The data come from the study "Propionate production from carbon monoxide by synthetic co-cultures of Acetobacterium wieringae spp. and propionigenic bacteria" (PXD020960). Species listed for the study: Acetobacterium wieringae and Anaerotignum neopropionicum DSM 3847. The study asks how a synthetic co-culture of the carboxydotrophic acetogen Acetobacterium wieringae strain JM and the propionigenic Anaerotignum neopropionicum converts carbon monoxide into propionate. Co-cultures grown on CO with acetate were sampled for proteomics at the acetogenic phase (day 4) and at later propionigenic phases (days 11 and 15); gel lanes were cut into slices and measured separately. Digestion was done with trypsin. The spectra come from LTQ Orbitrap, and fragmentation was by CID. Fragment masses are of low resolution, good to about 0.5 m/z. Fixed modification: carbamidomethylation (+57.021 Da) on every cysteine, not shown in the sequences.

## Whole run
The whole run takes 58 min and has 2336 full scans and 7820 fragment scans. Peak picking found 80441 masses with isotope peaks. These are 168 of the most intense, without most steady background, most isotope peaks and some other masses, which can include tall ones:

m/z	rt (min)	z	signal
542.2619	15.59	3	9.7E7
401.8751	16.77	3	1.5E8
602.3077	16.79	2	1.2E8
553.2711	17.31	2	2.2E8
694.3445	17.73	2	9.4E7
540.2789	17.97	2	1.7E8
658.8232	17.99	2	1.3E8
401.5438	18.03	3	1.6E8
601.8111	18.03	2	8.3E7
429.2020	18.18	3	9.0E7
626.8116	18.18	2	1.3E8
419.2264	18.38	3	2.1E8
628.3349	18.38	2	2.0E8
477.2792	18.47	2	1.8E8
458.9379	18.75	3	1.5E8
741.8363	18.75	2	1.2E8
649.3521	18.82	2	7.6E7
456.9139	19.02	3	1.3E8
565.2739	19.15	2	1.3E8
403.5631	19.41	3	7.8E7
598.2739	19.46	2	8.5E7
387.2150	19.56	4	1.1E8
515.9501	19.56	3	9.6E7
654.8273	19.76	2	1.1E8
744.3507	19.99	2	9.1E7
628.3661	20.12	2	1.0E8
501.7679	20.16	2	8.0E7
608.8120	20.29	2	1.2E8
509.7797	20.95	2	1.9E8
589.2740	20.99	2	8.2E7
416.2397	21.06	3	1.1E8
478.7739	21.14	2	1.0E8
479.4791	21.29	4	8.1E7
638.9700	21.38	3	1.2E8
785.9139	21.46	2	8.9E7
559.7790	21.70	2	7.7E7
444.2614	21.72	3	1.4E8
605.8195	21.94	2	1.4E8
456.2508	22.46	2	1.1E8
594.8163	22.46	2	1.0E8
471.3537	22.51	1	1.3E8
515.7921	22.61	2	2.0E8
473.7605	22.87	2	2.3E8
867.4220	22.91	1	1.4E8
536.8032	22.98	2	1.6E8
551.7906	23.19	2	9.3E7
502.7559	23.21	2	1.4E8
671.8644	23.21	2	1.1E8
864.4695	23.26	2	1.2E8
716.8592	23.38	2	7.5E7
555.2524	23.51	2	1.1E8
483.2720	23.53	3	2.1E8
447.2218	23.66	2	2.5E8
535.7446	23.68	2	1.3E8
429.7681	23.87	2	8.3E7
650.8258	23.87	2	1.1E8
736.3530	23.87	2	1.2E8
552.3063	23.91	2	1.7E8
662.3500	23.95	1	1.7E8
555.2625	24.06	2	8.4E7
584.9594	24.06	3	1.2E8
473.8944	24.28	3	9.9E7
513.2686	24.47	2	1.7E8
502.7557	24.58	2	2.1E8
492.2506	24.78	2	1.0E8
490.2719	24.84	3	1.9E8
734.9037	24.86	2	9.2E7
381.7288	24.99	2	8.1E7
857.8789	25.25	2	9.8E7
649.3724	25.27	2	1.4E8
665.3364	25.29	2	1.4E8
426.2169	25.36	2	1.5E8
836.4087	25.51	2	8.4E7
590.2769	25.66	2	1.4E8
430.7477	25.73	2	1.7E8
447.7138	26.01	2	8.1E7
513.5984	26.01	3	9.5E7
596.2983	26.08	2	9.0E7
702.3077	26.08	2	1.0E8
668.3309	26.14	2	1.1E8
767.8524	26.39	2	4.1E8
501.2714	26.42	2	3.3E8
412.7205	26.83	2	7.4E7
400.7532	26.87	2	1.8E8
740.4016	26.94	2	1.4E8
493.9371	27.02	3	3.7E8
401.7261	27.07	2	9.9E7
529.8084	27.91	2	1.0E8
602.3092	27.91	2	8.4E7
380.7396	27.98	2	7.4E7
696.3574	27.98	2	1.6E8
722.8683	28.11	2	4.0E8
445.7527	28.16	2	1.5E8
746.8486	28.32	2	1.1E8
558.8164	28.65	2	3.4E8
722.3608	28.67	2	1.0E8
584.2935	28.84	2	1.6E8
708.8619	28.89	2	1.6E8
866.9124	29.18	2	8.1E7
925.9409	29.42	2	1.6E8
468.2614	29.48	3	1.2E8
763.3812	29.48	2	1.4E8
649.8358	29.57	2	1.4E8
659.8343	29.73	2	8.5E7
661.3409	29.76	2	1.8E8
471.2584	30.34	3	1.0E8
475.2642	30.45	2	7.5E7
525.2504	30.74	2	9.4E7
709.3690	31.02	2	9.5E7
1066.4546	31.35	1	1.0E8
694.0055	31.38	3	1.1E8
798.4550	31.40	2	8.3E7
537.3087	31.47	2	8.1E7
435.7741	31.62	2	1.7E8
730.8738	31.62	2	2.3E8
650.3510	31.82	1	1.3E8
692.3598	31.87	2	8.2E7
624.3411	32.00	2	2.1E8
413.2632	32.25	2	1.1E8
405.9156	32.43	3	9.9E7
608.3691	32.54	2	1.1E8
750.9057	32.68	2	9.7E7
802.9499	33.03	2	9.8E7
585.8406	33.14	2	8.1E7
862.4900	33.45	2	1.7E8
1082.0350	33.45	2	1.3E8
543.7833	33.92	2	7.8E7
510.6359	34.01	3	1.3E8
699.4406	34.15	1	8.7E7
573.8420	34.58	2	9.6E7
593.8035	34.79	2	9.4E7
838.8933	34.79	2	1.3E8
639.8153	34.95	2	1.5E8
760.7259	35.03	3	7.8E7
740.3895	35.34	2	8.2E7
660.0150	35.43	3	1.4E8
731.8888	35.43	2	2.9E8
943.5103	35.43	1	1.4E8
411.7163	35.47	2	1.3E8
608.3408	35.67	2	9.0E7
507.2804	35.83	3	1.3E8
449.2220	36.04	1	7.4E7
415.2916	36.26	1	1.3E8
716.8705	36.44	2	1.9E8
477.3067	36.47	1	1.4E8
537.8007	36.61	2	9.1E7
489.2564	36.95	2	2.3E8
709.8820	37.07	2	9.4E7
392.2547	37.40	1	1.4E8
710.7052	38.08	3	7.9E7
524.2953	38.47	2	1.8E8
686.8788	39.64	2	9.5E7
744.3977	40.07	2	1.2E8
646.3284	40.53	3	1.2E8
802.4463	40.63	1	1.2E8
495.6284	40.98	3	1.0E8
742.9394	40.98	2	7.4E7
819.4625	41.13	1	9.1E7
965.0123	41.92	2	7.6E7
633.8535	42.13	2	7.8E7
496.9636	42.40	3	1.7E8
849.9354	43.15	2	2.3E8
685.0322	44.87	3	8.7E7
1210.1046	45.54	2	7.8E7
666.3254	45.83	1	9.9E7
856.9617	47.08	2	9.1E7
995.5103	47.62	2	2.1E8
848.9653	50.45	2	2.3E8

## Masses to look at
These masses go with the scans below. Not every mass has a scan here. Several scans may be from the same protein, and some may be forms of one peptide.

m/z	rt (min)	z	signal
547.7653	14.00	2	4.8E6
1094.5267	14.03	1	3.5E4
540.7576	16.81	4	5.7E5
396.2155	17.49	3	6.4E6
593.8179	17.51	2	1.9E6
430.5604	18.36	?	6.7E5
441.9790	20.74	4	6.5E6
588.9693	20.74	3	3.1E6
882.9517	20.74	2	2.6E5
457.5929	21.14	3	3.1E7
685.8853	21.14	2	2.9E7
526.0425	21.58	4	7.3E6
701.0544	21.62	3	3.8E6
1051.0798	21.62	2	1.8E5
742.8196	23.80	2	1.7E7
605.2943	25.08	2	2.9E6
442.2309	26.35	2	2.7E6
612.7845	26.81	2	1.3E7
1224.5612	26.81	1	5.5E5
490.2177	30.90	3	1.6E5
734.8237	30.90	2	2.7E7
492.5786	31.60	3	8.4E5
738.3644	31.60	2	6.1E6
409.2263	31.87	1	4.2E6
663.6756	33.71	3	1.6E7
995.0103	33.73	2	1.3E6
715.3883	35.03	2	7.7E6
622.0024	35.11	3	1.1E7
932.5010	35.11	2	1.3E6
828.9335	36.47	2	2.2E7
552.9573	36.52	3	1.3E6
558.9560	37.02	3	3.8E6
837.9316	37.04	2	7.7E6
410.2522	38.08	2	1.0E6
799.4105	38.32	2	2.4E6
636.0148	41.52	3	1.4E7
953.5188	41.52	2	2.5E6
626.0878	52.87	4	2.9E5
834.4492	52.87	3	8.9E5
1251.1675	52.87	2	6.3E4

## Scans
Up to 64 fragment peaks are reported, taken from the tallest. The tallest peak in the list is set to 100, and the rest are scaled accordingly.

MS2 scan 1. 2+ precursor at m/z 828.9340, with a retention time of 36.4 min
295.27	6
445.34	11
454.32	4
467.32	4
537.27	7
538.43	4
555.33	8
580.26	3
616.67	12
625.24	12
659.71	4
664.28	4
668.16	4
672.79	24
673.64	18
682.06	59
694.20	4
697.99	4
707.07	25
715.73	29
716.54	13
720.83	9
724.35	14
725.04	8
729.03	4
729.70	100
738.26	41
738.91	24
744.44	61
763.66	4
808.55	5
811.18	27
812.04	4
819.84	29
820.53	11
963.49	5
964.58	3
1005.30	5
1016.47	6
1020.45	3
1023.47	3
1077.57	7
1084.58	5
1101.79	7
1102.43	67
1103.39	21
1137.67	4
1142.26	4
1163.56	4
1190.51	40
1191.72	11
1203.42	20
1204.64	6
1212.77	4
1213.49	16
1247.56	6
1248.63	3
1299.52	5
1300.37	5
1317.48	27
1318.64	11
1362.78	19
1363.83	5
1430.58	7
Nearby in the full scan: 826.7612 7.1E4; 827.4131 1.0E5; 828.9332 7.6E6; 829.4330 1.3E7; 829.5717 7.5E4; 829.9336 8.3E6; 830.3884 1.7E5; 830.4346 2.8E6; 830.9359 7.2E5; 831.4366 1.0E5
Rank 1: ILINTPSSHGGIGDLY, almost certain
From: Aldehyde-alcohol dehydrogenase (adhE, A0A136WFY6, Anaerotignum neopropionicum)
Peaks accounted for:
mz,ion
1102.43,y11+
682.06,b14++
738.26,b15++
1190.51,b12+
715.73,y14++
819.84,prec-H2O++
1317.48,y13+
1103.39,y11+ 13C
1203.42,y12+
1318.64,y13+ 13C
555.33,b5+
537.27,b5-H2O+
1430.58,y14+
1077.57,b11+
1247.56,b13+
1005.30,y10+
963.49,b9+
1299.52,y13-H2O+
694.20,y7+
454.32,b4+
964.58,b9+ 13C
1248.63,b13+ 13C
580.26,y5+
1020.45,b10+

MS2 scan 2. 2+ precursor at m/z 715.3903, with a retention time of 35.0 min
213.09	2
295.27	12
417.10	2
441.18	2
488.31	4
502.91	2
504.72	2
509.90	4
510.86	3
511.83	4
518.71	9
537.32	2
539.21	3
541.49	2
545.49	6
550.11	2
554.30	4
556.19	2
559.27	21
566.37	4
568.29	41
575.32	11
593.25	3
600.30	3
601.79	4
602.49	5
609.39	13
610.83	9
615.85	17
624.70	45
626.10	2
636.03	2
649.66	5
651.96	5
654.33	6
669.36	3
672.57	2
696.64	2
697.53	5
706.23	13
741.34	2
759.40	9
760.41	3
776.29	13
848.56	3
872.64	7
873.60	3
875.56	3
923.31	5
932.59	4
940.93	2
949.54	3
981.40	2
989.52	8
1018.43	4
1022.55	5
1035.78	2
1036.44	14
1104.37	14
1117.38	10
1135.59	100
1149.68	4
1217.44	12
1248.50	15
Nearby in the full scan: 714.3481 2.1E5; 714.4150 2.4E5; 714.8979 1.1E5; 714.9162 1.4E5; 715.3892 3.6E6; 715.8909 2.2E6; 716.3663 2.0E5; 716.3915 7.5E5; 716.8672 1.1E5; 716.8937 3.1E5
Rank 1: LVIDGGVGHTSVLY, almost certain
From: Aldehyde-alcohol dehydrogenase (adhE, A0A136WFY6, Anaerotignum neopropionicum)
Peaks accounted for:
mz,ion
1135.59,b12+
624.70,b13++
568.29,b12++
559.27,b12-H2O++
615.85,b13-H2O++
1248.50,b13+
1036.44,b11+
1104.37,y11+
609.39,y12++
706.23,prec-H2O++
776.29,y7+
1217.44,y12+
295.27,y2+
1117.38,b12-H2O+
518.71,b11++
989.52,y10+
654.33,b7+
1018.43,b11-H2O+
848.56,b9+
949.54,b10+
875.56,y8+
213.09,b2+
441.18,b4+

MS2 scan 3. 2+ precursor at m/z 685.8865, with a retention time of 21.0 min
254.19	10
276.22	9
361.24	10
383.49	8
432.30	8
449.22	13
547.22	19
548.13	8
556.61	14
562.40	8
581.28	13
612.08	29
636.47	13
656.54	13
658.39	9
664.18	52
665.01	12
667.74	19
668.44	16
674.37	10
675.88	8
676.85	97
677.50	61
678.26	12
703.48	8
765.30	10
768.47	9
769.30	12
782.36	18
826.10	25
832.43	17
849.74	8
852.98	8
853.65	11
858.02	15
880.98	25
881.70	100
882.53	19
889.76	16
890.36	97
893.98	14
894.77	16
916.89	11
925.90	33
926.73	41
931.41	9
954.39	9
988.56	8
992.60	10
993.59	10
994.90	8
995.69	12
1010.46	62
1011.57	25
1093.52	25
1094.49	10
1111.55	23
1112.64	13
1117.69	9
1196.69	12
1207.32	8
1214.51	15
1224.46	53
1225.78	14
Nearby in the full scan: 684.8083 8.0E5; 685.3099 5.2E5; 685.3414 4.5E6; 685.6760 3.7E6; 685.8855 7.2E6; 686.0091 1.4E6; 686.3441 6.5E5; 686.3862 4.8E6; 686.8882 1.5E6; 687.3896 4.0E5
Rank 1: RPEVVNSVETLK, almost certain
From: Aldehyde-alcohol dehydrogenase (adhE, A0A136WFY6, Anaerotignum neopropionicum)
Peaks accounted for:
mz,ion
881.70,b8+
676.85,prec-H2O++
1010.46,b9+
1224.46,b11+
1093.52,b10-H2O+
1011.57,b9+ 13C
1111.55,b10+
882.53,b8+ 13C
782.36,b7+
1214.51,y11+
1112.64,b10+ 13C
581.28,b5+
1196.69,y11-H2O+ or a11+
361.24,y3+
765.30,b7-NH3+
254.19,b2+
992.60,b9-H2O+
658.39,y6-H2O+
1117.69,y10+
988.56,y9+

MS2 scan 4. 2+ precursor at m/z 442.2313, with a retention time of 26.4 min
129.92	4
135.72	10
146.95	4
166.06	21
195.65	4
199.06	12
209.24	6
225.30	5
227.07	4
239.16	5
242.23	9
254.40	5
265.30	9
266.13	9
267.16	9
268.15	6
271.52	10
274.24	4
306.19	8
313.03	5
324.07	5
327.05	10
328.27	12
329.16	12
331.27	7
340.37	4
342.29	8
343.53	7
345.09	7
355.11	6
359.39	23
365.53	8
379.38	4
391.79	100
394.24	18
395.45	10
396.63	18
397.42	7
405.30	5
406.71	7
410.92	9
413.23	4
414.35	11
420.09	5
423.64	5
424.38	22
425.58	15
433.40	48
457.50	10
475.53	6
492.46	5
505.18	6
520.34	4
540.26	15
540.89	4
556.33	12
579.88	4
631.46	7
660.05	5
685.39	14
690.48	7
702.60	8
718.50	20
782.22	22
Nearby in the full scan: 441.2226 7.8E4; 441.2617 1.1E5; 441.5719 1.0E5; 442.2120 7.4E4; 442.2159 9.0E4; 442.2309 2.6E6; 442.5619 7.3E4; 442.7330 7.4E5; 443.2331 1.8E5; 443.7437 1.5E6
Rank 1: TPEKVYF, highly likely
From: Aldehyde-alcohol dehydrogenase (adhE, A0A136WFY6, Anaerotignum neopropionicum)
Peaks accounted for:
mz,ion
391.79,y6++
433.40,prec-H2O++
166.06,y1+
718.50,b6+
685.39,y5+
556.33,y4+
329.16,y2+
328.27,b3+
199.06,b2+

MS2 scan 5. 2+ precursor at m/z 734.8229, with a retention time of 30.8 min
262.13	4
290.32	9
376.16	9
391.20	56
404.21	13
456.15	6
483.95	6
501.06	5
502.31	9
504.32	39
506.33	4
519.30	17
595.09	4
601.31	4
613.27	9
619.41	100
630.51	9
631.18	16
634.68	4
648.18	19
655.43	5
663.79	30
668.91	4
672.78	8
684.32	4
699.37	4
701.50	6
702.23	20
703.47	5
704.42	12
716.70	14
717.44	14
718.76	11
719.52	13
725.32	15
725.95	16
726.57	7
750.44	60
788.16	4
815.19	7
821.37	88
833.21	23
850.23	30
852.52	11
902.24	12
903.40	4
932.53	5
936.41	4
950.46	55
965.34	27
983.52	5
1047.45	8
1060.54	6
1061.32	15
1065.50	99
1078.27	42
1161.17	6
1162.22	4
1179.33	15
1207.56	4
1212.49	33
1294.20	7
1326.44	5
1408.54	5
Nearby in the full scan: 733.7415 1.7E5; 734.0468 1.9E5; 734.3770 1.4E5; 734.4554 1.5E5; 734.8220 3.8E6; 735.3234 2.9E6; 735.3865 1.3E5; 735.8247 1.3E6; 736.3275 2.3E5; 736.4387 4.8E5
Rank 1: AANFDEAMDITDR, almost certain
From: Aldehyde-alcohol dehydrogenase (adhE, A0A136WFY6, Anaerotignum neopropionicum)
Peaks accounted for:
mz,ion
619.41,y5+
1065.50,y9+
821.37,y7+
750.44,y6+
391.20,y3+
950.46,y8+
1078.27,b10+
504.32,y4+
1212.49,y10+
663.79,y11++
850.23,b8+
965.34,b9+
833.21,b8-NH3+
702.23,b7-NH3+
648.18,b6+
519.30,b5+
631.18,b6-NH3+
725.95,prec-H2O++
1061.32,b10-NH3+
1179.33,b11+
719.52,b7+
404.21,b4+
502.31,b5-NH3+
376.16,a4+
290.32,y2+
1047.45,y9-H2O+
1060.54,b10-H2O+
701.50,b7-H2O+
501.06,b5-H2O+
1326.44,y11+
932.53,y8-H2O+
601.31,y5-H2O+
699.37,y12++

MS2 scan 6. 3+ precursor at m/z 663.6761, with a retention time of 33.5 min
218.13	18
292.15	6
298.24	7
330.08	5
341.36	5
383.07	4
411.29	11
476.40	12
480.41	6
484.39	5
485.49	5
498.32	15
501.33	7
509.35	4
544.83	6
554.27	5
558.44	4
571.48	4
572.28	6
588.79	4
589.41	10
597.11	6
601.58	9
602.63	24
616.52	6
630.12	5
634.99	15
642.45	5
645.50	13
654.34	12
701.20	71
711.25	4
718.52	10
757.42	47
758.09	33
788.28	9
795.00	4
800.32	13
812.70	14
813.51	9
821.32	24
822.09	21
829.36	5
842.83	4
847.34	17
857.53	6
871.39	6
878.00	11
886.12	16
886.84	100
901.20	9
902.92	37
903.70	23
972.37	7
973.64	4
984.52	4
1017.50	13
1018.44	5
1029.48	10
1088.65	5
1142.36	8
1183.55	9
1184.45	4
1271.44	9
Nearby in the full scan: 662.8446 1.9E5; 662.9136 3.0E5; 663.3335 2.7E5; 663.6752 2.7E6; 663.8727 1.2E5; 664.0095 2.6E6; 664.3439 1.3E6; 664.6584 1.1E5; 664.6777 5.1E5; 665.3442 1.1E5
Rank 1: SPYQIAQLAGIECPKDAK, almost certain
From: Aldehyde-alcohol dehydrogenase (adhE, A0A136WFY6, Anaerotignum neopropionicum)
Peaks accounted for:
mz,ion
886.84,b16++
701.20,y13++
757.42,y14++
902.92,y16++
602.63,y16+++
821.32,y15++
218.13,y2+
847.34,y7+
634.99,y17+++
1017.50,y9+
718.52,y6+
589.41,b5+
1029.48,b10+
601.58,y11++
788.28,b7+
972.37,b9+
544.83,y10++
829.36,y7-H2O+
1018.44,y9+ 13C
1088.65,y10+
330.08,b3-H2O+
509.35,y9++
558.44,y5+

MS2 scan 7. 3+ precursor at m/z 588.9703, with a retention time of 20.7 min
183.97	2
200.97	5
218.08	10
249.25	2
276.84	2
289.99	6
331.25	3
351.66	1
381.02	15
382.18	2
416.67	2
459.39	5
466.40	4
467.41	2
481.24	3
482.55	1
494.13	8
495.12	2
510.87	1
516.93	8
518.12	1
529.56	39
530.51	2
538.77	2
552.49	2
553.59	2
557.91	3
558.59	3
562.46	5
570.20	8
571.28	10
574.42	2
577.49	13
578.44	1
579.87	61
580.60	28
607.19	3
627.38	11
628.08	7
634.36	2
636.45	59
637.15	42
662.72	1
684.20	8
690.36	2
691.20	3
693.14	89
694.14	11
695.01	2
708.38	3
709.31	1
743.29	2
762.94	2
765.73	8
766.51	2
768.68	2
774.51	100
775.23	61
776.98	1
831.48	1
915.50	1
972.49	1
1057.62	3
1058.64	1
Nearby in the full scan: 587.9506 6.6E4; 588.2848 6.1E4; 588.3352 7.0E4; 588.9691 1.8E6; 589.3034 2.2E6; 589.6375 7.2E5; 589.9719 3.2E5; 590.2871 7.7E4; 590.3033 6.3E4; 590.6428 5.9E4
Rank 1: GCYILTPEEKDKVGR, almost certain
From: Aldehyde-alcohol dehydrogenase (adhE, A0A136WFY6, Anaerotignum neopropionicum)
Peaks accounted for:
mz,ion
774.51,y13++
693.14,y12++
579.87,y10++
636.45,y11++
529.56,y9++
381.02,b3+
627.38,y11-H2O++
571.28,y10-NH3++ or y10-H2O++
218.08,b2+
494.13,b4+
516.93,y13+++
459.39,y4+
1057.62,y9+
607.19,b5+
331.25,y3+
708.38,b6+
382.18,b3+ 13C
495.12,b4+ 13C
1058.64,y9+ 13C
709.31,b6+ 13C

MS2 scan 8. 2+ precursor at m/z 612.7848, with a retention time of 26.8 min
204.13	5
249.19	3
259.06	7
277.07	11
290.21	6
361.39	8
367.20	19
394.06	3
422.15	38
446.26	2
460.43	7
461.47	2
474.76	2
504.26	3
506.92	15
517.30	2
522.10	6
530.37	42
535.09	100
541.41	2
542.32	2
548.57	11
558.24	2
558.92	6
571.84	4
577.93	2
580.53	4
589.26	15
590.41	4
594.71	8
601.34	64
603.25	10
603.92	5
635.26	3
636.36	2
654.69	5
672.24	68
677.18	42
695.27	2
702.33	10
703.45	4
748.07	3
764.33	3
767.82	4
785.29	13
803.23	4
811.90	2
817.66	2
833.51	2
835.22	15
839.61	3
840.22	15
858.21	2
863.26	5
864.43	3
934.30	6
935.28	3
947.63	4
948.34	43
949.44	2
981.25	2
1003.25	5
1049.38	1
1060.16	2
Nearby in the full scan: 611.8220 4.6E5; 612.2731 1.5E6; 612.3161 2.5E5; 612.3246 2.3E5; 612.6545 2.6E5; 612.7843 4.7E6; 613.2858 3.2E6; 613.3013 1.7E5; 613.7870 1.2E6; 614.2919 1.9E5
Rank 1: EM[Oxidation]YLAAYYGK, almost certain
From: Aldehyde-alcohol dehydrogenase (adhE, A0A136WFY6, Anaerotignum neopropionicum)
Peaks accounted for:
mz,ion
535.09,b4-H2O+
672.24,y6+
601.34,y5+
948.34,y8+
530.37,y4+
677.18,b6-H2O+
422.15,b3-H2O+
367.20,y3+
840.22,b7-H2O+
785.29,y7+
548.57,y9++
277.07,b2+
259.06,b2-H2O+
603.92,prec-H2O++
204.13,y2+
249.19,a2+
858.21,b7+
695.27,b6+
949.44,y8+ 13C

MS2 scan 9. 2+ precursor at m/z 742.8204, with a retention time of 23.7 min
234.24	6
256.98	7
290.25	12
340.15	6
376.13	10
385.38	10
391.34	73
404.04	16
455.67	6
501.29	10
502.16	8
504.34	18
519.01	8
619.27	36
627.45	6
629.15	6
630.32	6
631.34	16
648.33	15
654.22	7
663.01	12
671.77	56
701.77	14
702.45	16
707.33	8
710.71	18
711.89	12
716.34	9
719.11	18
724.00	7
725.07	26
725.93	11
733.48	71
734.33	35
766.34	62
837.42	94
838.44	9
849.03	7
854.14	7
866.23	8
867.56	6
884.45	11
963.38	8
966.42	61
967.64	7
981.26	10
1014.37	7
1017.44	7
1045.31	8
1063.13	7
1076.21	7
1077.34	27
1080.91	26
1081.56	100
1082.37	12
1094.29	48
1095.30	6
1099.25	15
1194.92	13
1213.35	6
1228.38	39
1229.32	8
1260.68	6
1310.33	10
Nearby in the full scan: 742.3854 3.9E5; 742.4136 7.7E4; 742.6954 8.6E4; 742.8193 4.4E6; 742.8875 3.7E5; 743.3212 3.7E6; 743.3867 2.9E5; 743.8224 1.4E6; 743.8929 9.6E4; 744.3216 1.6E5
Compared with scan 5, this peptide measures about 15.99 Da heavier. The peaks in common include that scan's b4+, b5+, b6+, b7+, y2+, y3+, y4+ and y5+. Moved by the same mass: that scan's b8+ to 866.23, b9+ to 981.26, b10+ to 1094.29, y6+ to 766.34, y7+ to 837.42.
Rank 1: AANFDEAM[Oxidation]DITDR, almost certain
From: Aldehyde-alcohol dehydrogenase (adhE, A0A136WFY6, Anaerotignum neopropionicum)
Peaks accounted for:
mz,ion
1081.56,y9+
837.42,y7+
391.34,y3+
733.48,prec-H2O++
766.34,y6+
966.42,y8+
671.77,y11++
1094.29,b10+
1228.38,y10+
619.27,y5+
1077.34,b10-NH3+
504.34,y4+
719.11,b7+
631.34,b6-NH3+
404.04,b4+
648.33,b6+
1082.37,y9+ 13C
290.25,y2+
663.01,y11-H2O++
1310.33,b12+
501.29,b5-H2O+
376.13,a4+
981.26,b9+
838.44,y7+ 13C
707.33,y12++
519.01,b5+
1229.32,y10+ 13C
866.23,b8+
963.38,b9-H2O+
256.98,b3+
1095.30,b10+ 13C

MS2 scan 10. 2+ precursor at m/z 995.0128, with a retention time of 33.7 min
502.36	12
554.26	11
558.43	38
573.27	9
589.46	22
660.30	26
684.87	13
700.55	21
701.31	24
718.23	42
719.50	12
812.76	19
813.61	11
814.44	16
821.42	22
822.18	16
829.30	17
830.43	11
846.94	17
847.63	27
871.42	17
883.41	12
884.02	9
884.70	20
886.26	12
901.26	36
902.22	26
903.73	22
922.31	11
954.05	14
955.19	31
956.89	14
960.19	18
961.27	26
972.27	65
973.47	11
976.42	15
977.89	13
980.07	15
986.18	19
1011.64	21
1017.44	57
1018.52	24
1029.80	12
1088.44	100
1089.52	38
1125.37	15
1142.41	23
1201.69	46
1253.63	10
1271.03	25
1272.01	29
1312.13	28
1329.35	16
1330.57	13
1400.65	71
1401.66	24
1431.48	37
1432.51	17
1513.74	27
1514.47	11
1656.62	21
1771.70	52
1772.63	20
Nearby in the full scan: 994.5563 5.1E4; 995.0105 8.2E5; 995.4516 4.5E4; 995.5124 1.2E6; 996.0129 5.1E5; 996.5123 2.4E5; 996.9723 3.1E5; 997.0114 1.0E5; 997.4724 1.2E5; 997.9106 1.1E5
The same neutral mass as scan 6, at another charge and at about the same time. Shared peaks include that scan's b5+, b9+, y5+, y6+, y9+, y10+ and y15++.
Rank 1: SPYQIAQLAGIECPKDAK, almost certain
From: Aldehyde-alcohol dehydrogenase (adhE, A0A136WFY6, Anaerotignum neopropionicum)
Peaks accounted for:
mz,ion
1088.44,y10+
1400.65,y13+
972.27,b9+
1017.44,y9+
1771.70,b16+
1201.69,y11+
718.23,y6+
1089.52,y10+ 13C
558.43,y5+
1431.48,b13+
901.26,b8+
1513.74,y14+
660.30,b6+
902.22,b8+ 13C
1018.52,y9+ 13C
701.31,y6-NH3+ or y13++
1401.66,y13+ 13C
1142.41,b11+
589.46,b5+
821.42,y15++
1656.62,b15+
1772.63,b16+ 13C
986.18,prec-H2O++
960.19,y8+
1432.51,b13+ 13C
883.41,b8-H2O+
1253.63,b12-H2O+

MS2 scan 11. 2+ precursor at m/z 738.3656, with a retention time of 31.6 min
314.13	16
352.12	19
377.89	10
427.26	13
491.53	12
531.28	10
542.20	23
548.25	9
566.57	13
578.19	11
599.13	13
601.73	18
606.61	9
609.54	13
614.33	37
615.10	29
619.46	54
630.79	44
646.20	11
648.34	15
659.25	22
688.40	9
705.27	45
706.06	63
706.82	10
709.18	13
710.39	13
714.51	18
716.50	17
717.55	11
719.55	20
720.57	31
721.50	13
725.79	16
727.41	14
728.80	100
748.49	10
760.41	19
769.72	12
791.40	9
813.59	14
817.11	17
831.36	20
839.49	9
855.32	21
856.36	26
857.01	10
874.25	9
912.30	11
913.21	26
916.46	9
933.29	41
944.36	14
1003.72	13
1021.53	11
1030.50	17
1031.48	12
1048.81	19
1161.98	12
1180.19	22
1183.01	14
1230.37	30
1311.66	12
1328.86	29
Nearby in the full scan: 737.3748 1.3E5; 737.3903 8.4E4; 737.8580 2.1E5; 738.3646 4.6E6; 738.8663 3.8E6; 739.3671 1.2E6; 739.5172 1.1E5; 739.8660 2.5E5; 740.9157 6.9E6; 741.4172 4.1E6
Rank 1: DADMVLATGGPAMVK, highly likely
From: Aldehyde-alcohol dehydrogenase (adhE, A0A136WFY6, Anaerotignum neopropionicum)
Peaks accounted for:
mz,ion
1230.37,b13+
856.36,b9-H2O+
659.25,y7+
831.36,y9+
760.41,y8+
817.11,b8+
944.36,y10+
1311.66,b14-H2O+
874.25,b9+

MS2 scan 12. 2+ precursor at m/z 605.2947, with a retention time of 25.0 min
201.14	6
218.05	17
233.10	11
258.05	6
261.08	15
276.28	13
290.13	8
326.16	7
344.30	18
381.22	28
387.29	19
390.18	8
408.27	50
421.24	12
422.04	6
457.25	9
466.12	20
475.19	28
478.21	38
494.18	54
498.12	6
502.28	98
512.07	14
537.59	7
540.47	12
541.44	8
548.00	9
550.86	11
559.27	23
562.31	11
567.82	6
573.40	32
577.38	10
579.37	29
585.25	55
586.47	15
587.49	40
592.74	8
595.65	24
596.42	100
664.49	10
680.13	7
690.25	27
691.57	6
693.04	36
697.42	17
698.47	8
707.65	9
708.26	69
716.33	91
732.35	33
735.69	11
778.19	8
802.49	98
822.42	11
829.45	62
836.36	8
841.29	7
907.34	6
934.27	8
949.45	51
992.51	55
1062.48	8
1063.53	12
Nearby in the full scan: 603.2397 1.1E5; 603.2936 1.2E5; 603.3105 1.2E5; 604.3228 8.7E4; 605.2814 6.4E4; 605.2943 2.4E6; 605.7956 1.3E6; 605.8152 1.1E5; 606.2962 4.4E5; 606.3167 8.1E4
Against scan 7, the neutral mass is about 555.31 Da lighter. The peaks in common include scan 7's b2+, b3+, b4+ and b6+. Moved by the same mass: that scan's y9+ to 502.28 (y4+ here).
Rank 1: GCYILTPEEK, almost certain
From: Aldehyde-alcohol dehydrogenase (adhE, A0A136WFY6, Anaerotignum neopropionicum)
Peaks accounted for:
mz,ion
596.42,prec-H2O++
502.28,y4+
716.33,y6+
708.26,b6+
829.45,y7+
992.51,y8+
494.18,b4+
381.22,b3+
690.25,b6-H2O+
466.12,a4+
218.05,b2+
276.28,y2+
1063.53,b9+
258.05,y2-H2O+
567.82,y9-H2O++

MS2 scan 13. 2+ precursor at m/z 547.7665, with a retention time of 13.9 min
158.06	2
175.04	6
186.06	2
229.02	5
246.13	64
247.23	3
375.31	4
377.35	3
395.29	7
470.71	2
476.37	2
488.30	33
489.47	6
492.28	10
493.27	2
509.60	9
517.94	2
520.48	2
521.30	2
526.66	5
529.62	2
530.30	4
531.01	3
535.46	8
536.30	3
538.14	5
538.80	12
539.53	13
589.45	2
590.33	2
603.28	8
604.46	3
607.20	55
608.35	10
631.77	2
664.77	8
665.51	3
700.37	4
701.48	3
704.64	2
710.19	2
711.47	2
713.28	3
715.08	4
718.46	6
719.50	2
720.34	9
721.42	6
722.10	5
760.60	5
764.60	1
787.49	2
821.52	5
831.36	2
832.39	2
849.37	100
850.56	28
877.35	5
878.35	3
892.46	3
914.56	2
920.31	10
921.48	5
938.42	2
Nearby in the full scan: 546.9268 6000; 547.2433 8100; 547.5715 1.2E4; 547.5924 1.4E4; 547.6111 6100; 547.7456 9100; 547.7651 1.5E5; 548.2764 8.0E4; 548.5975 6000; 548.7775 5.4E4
Rank 1: YGRDDIEAR, almost certain
From: Aldehyde-alcohol dehydrogenase (adhE, A0A136WFY6, Anaerotignum neopropionicum)
Peaks accounted for:
mz,ion
849.37,b7+
246.13,y2+
607.20,b5+
488.30,y4+
850.56,b7+ 13C
539.53,prec-NH3++
538.80,prec-H2O++
492.28,b4+
608.35,b5+ 13C
920.31,b8+
720.34,b6+
603.28,y5+
718.46,y6+
489.47,y4+ 13C
175.04,y1+
229.02,y2-NH3+
921.48,b8+ 13C
700.37,y6-H2O+
375.31,y3+
604.46,y5+ 13C
831.36,b7-H2O+
493.27,b4+ 13C
719.50,y6+ 13C

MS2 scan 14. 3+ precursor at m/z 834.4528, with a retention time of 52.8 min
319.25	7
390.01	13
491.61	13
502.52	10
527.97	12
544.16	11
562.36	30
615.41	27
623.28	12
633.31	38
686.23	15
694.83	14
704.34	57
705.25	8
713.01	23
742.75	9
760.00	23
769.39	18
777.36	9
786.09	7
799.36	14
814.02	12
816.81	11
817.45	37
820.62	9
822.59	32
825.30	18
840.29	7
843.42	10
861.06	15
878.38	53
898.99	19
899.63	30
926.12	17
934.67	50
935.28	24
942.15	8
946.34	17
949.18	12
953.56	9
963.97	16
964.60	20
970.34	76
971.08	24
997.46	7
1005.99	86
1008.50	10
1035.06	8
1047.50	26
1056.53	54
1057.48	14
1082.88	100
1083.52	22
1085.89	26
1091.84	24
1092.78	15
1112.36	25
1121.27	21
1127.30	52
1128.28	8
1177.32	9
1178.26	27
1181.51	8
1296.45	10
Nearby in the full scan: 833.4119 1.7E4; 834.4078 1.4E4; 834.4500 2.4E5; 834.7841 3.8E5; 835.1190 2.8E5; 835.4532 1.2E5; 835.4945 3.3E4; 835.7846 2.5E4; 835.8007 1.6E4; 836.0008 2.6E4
Rank 1: IFATYTQEQVDKIFLAAATAATK, almost certain
From: Aldehyde-alcohol dehydrogenase (adhE, A0A136WFY6, Anaerotignum neopropionicum)
Peaks accounted for:
mz,ion
1005.99,b18++
970.34,b17++
704.34,y8+
1056.53,b19++
1127.30,b21++
633.31,y7+
817.45,y9+
899.63,b15++
562.36,y6+
1178.26,b22++
1047.50,b19-H2O++
1085.89,y20++
935.28,b16++
713.01,b12++
1121.27,y21++
964.60,y10+
825.30,b7+
769.39,b13++
926.12,b16-H2O++
1296.45,b11+
843.42,b14++
953.56,y18++
1181.51,b10+
705.25,y8+ 13C
1035.06,y19++
319.25,y3+

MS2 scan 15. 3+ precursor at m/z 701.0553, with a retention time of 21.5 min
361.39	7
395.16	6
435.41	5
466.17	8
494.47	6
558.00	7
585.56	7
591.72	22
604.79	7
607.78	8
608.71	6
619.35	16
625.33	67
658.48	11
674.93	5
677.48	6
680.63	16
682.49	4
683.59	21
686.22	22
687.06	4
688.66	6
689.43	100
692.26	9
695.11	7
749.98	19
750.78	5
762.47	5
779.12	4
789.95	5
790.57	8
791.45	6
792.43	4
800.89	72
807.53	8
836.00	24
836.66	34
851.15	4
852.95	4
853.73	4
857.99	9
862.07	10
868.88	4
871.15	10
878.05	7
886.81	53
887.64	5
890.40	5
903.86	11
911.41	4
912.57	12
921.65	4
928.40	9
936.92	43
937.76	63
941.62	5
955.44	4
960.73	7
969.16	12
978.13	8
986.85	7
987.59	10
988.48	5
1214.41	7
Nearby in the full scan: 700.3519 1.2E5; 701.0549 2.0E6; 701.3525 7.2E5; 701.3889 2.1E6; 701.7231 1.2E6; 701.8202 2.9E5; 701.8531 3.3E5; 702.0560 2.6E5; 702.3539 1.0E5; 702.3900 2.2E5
Rank 1: EVTTATKRPEVVNSVETLK, almost certain
From: Aldehyde-alcohol dehydrogenase (adhE, A0A136WFY6, Anaerotignum neopropionicum)
Peaks accounted for:
mz,ion
800.89,y14++
625.33,y17+++
886.81,y16++
936.92,y17++
836.00,y15++
686.22,y12++
591.72,y16+++
749.98,y13++
912.57,b17-H2O++
969.16,b18-H2O++
658.48,y6-H2O+ or y18+++
871.15,b16++
862.07,b16-H2O++
978.13,b18++
607.78,y11++
790.57,y7+
361.39,y3+
986.85,y18++
921.65,b17++

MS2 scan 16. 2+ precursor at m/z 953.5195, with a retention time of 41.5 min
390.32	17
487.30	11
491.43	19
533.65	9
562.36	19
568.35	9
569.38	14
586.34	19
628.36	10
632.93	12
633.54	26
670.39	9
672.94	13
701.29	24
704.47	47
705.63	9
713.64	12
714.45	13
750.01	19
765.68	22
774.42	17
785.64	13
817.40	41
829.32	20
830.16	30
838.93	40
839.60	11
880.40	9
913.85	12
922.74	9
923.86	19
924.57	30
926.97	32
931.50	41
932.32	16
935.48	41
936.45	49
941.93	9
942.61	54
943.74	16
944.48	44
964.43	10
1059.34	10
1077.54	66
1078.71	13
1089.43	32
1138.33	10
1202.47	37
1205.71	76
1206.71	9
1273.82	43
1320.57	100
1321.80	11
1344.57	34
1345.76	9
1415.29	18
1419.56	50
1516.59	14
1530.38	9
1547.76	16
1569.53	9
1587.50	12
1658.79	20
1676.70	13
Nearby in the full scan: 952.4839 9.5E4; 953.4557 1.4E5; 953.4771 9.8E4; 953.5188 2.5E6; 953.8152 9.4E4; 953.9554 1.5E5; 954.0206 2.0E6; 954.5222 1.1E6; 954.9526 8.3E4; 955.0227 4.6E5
Relative to scan 14, this peptide measures about 595.31 Da lighter. Shared peaks include scan 14's y6+, y8+, y9+ and y10+. Shifted by that mass, divided by the ion's charge: scan 14's b10+ to 586.34 (b5+ here), b11+ to 701.29 (b6+ here), b22++ to 880.40 (b17++ here).
Rank 1: TQEQVDKIFLAAATAATK, almost certain
From: Aldehyde-alcohol dehydrogenase (adhE, A0A136WFY6, Anaerotignum neopropionicum)
Peaks accounted for:
mz,ion
1320.57,y13+
1205.71,y12+
1077.54,y11+
942.61,b8+
1419.56,y14+
704.47,y8+
944.48,prec-H2O++
1273.82,b11+
817.40,y9+
838.93,y16++
1202.47,b10+
1344.57,b12+
1089.43,b9+
924.57,b8-H2O+
830.16,b16++ or y16-H2O++
701.29,b6+
1658.79,b16+
829.32,b7+
586.34,b5+
562.36,y6+
491.43,y5+
774.42,y15++
390.32,y4+
943.74,b8+ 13C
1547.76,y15+
1516.59,b14+
1676.70,y16+
1078.71,y11+ 13C
487.30,b4+
964.43,y10+
1345.76,b12+ 13C
1206.71,y12+ 13C
568.35,b5-H2O+
705.63,y8+ 13C
880.40,b17++

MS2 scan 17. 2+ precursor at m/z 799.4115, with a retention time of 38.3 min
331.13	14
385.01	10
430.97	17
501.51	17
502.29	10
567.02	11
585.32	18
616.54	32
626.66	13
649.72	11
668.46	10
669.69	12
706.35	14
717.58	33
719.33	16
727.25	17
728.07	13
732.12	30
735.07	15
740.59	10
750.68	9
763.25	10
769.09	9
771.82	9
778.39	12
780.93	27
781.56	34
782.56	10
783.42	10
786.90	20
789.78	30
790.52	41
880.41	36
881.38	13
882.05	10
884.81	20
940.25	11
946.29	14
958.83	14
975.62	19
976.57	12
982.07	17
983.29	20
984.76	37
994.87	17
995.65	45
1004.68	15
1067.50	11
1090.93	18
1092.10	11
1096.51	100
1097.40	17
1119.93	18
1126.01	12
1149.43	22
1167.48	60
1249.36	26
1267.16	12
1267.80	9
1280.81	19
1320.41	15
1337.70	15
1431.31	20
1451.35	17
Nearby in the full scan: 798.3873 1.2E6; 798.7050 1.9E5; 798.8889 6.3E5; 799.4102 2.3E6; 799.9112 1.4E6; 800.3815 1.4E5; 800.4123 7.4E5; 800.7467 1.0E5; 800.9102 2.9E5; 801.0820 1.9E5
Rank 1: VSMLATDYTDGLALK, almost certain
From: Aldehyde-alcohol dehydrogenase (adhE, A0A136WFY6, Anaerotignum neopropionicum)
Peaks accounted for:
mz,ion
1096.51,y10+
1167.48,y11+
995.65,y9+
790.52,prec-H2O++
880.41,y8+
717.58,y7+
616.54,y6+
1280.81,y12+
585.32,b6-H2O+
501.51,y5+
331.13,y3+
706.35,y13++
1267.80,b12+

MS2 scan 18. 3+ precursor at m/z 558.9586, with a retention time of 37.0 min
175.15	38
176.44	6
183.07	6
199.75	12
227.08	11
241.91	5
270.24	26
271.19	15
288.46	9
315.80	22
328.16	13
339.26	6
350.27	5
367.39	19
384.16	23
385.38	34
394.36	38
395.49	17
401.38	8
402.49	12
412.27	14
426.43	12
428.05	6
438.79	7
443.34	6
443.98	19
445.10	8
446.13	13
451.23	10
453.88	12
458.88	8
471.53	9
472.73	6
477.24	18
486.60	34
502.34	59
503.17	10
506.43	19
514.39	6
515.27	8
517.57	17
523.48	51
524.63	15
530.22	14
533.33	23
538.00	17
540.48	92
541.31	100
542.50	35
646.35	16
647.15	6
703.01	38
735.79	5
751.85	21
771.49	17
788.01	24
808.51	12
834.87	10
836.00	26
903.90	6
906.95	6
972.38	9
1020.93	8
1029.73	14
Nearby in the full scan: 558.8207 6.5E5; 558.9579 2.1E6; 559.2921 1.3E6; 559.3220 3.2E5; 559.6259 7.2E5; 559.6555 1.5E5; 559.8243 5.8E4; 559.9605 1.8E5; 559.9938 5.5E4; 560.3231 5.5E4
Against scan 6, this peptide measures about 314.15 Da lighter. Recurring here: scan 6's b7+ and b9+. Shifted by that mass: that scan's y9+ to 703.01 (y6+ here).
Rank 1: SPYQIAQLAGIECPK, highly likely
From: Aldehyde-alcohol dehydrogenase (adhE, A0A136WFY6, Anaerotignum neopropionicum)
Peaks accounted for:
mz,ion
394.36,b7++
703.01,y6+
486.60,b9++
385.38,b7-H2O++
788.01,b7+
443.98,y8++
451.23,b8++
972.38,b9+
458.88,b4-NH3+
515.27,b10++

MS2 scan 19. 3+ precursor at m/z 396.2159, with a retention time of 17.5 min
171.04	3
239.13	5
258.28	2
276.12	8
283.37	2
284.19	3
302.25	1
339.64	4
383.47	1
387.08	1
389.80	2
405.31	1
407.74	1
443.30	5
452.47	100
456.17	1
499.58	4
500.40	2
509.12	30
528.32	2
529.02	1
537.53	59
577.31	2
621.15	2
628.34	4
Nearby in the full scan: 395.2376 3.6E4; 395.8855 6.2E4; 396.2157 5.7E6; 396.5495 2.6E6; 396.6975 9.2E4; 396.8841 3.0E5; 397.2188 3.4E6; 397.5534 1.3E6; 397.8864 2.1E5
Rank 1: LGLPGKTDEEK, almost certain
From: Aldehyde-alcohol dehydrogenase (adhE, A0A136WFY6, Anaerotignum neopropionicum)
Peaks accounted for:
mz,ion
452.47,y8++
537.53,y10++
509.12,y9++
276.12,y2+
443.30,y8-H2O++
339.64,y9+++
171.04,b2+
284.19,b3+

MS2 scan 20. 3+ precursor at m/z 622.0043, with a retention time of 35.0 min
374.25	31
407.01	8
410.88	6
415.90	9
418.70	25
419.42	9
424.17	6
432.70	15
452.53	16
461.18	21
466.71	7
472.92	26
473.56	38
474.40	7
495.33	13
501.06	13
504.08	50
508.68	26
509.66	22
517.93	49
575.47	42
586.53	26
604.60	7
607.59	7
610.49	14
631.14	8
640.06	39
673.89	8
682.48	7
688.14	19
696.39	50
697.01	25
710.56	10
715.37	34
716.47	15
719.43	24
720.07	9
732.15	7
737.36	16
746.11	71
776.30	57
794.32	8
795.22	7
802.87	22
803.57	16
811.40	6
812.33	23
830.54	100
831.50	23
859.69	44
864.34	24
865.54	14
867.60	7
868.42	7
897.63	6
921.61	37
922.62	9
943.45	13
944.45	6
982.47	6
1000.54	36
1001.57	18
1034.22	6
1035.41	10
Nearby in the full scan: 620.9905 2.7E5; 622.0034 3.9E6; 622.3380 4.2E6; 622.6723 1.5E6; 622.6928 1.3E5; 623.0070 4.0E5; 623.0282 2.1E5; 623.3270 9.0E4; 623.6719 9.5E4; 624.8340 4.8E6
Rank 1: AGNAISHNVGIDELVNIK, almost certain
From: Aldehyde-alcohol dehydrogenase (adhE, A0A136WFY6, Anaerotignum neopropionicum)
Peaks accounted for:
mz,ion
830.54,y7+
746.11,b15++
776.30,y14++
696.39,b14++
517.93,b11++ or y14+++
859.69,b17++
575.47,b12++
640.06,b13++
473.56,y4+
921.61,b10+
1000.54,y9+
715.37,y6+
374.25,y3+
586.53,y5+
864.34,b9+
719.43,y13++
831.50,y7+ 13C
461.18,b10++
1001.57,y9+ 13C
432.70,b9++
716.47,y6+ 13C
865.54,b9+ 13C
943.45,y8+
501.06,y9++
922.62,b10+ 13C
415.90,y7++
474.40,y4+ 13C
868.42,y16++
607.59,y11++
944.45,y8+ 13C
811.40,y15++

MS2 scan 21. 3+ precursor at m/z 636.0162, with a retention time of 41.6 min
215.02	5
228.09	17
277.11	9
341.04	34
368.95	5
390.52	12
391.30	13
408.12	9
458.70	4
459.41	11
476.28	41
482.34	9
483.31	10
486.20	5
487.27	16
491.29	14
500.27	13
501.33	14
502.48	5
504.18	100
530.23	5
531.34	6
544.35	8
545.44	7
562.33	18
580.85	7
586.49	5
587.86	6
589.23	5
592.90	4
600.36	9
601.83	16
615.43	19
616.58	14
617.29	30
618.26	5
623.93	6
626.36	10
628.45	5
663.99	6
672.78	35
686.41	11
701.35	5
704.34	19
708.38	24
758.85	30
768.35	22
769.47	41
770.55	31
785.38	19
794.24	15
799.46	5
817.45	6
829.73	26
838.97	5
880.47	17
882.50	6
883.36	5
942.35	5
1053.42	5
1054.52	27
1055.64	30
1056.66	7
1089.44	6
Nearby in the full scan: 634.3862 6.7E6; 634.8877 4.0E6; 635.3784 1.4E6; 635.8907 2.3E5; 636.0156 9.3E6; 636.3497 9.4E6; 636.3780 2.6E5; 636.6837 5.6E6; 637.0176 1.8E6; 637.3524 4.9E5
The same neutral mass as scan 16, in a different charge state and at about the same time. Shared peaks include scan 16's b8+, b9+, b17++, y5+, y6+, y8+, y9+ and y16++.
Rank 1: TQEQVDKIFLAAATAATK, almost certain
From: Aldehyde-alcohol dehydrogenase (adhE, A0A136WFY6, Anaerotignum neopropionicum)
Peaks accounted for:
mz,ion
672.78,b12++
341.04,b3-H2O+
758.85,b14++
708.38,b13++
785.38,b15-H2O++
704.34,y8+
615.43,y7-H2O+
562.33,y6+
880.47,b17++
487.27,b4+
601.83,b10++
794.24,b15++
491.29,y5+
686.41,y8-H2O+
544.35,y6-H2O+
817.45,y9+
663.99,b12-H2O++
1089.44,b9+
799.46,y9-H2O+
942.35,b8+
838.97,y16++
701.35,b6+
628.45,b11-H2O++
586.49,b5+
592.90,b10-H2O++

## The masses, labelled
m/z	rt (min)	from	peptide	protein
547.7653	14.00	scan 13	YGRDDIEAR	adhE
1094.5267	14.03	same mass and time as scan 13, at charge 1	YGRDDIEAR	adhE
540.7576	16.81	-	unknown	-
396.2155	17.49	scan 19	LGLPGKTDEEK	adhE
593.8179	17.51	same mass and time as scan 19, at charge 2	LGLPGKTDEEK	adhE
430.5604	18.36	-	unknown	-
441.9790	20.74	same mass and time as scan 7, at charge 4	GCYILTPEEKDKVGR	adhE
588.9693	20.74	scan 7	GCYILTPEEKDKVGR	adhE
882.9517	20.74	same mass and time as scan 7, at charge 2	GCYILTPEEKDKVGR	adhE
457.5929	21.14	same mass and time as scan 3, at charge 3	RPEVVNSVETLK	adhE
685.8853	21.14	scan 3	RPEVVNSVETLK	adhE
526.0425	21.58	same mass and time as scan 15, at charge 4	EVTTATKRPEVVNSVETLK	adhE
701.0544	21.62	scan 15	EVTTATKRPEVVNSVETLK	adhE
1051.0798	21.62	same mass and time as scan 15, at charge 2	EVTTATKRPEVVNSVETLK	adhE
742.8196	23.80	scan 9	AANFDEAM[Oxidation]DITDR	adhE
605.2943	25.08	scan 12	GCYILTPEEK	adhE
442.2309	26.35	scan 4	TPEKVYF	adhE
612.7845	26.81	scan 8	EM[Oxidation]YLAAYYGK	adhE
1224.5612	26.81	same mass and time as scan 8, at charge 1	EM[Oxidation]YLAAYYGK	adhE
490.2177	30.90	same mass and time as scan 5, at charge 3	AANFDEAMDITDR	adhE
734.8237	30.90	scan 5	AANFDEAMDITDR	adhE
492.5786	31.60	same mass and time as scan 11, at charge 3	DADMVLATGGPAMVK	adhE
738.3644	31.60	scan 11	DADMVLATGGPAMVK	adhE
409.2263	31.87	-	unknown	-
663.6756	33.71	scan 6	SPYQIAQLAGIECPKDAK	adhE
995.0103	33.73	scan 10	SPYQIAQLAGIECPKDAK	adhE
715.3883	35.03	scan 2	LVIDGGVGHTSVLY	adhE
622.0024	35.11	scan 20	AGNAISHNVGIDELVNIK	adhE
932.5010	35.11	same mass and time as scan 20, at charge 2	AGNAISHNVGIDELVNIK	adhE
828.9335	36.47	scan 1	ILINTPSSHGGIGDLY	adhE
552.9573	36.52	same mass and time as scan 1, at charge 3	ILINTPSSHGGIGDLY	adhE
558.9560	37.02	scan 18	SPYQIAQLAGIECPK	adhE
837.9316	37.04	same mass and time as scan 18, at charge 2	SPYQIAQLAGIECPK	adhE
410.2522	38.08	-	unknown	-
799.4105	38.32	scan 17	VSMLATDYTDGLALK	adhE
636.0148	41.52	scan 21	TQEQVDKIFLAAATAATK	adhE
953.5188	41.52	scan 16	TQEQVDKIFLAAATAATK	adhE
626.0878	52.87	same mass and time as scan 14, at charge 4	IFATYTQEQVDKIFLAAATAATK	adhE
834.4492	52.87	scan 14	IFATYTQEQVDKIFLAAATAATK	adhE
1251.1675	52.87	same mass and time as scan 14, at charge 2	IFATYTQEQVDKIFLAAATAATK	adhE

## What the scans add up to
- Scans 1, 2, 3, 4, 5, 6, 7, 8, 9, 10, 11, 12, 13, 14, 15, 16, 17, 18, 19, 20 and 21: 18 peptides of Aldehyde-alcohol dehydrogenase (adhE, A0A136WFY6, Anaerotignum neopropionicum). These scans cover residues 8-26, 38-60, 200-214, 284-298, 315-332, 362-388, 410-425, 441-458, 472-478, 680-694, 709-717, 799-809 and 871-880 of its 880 residues.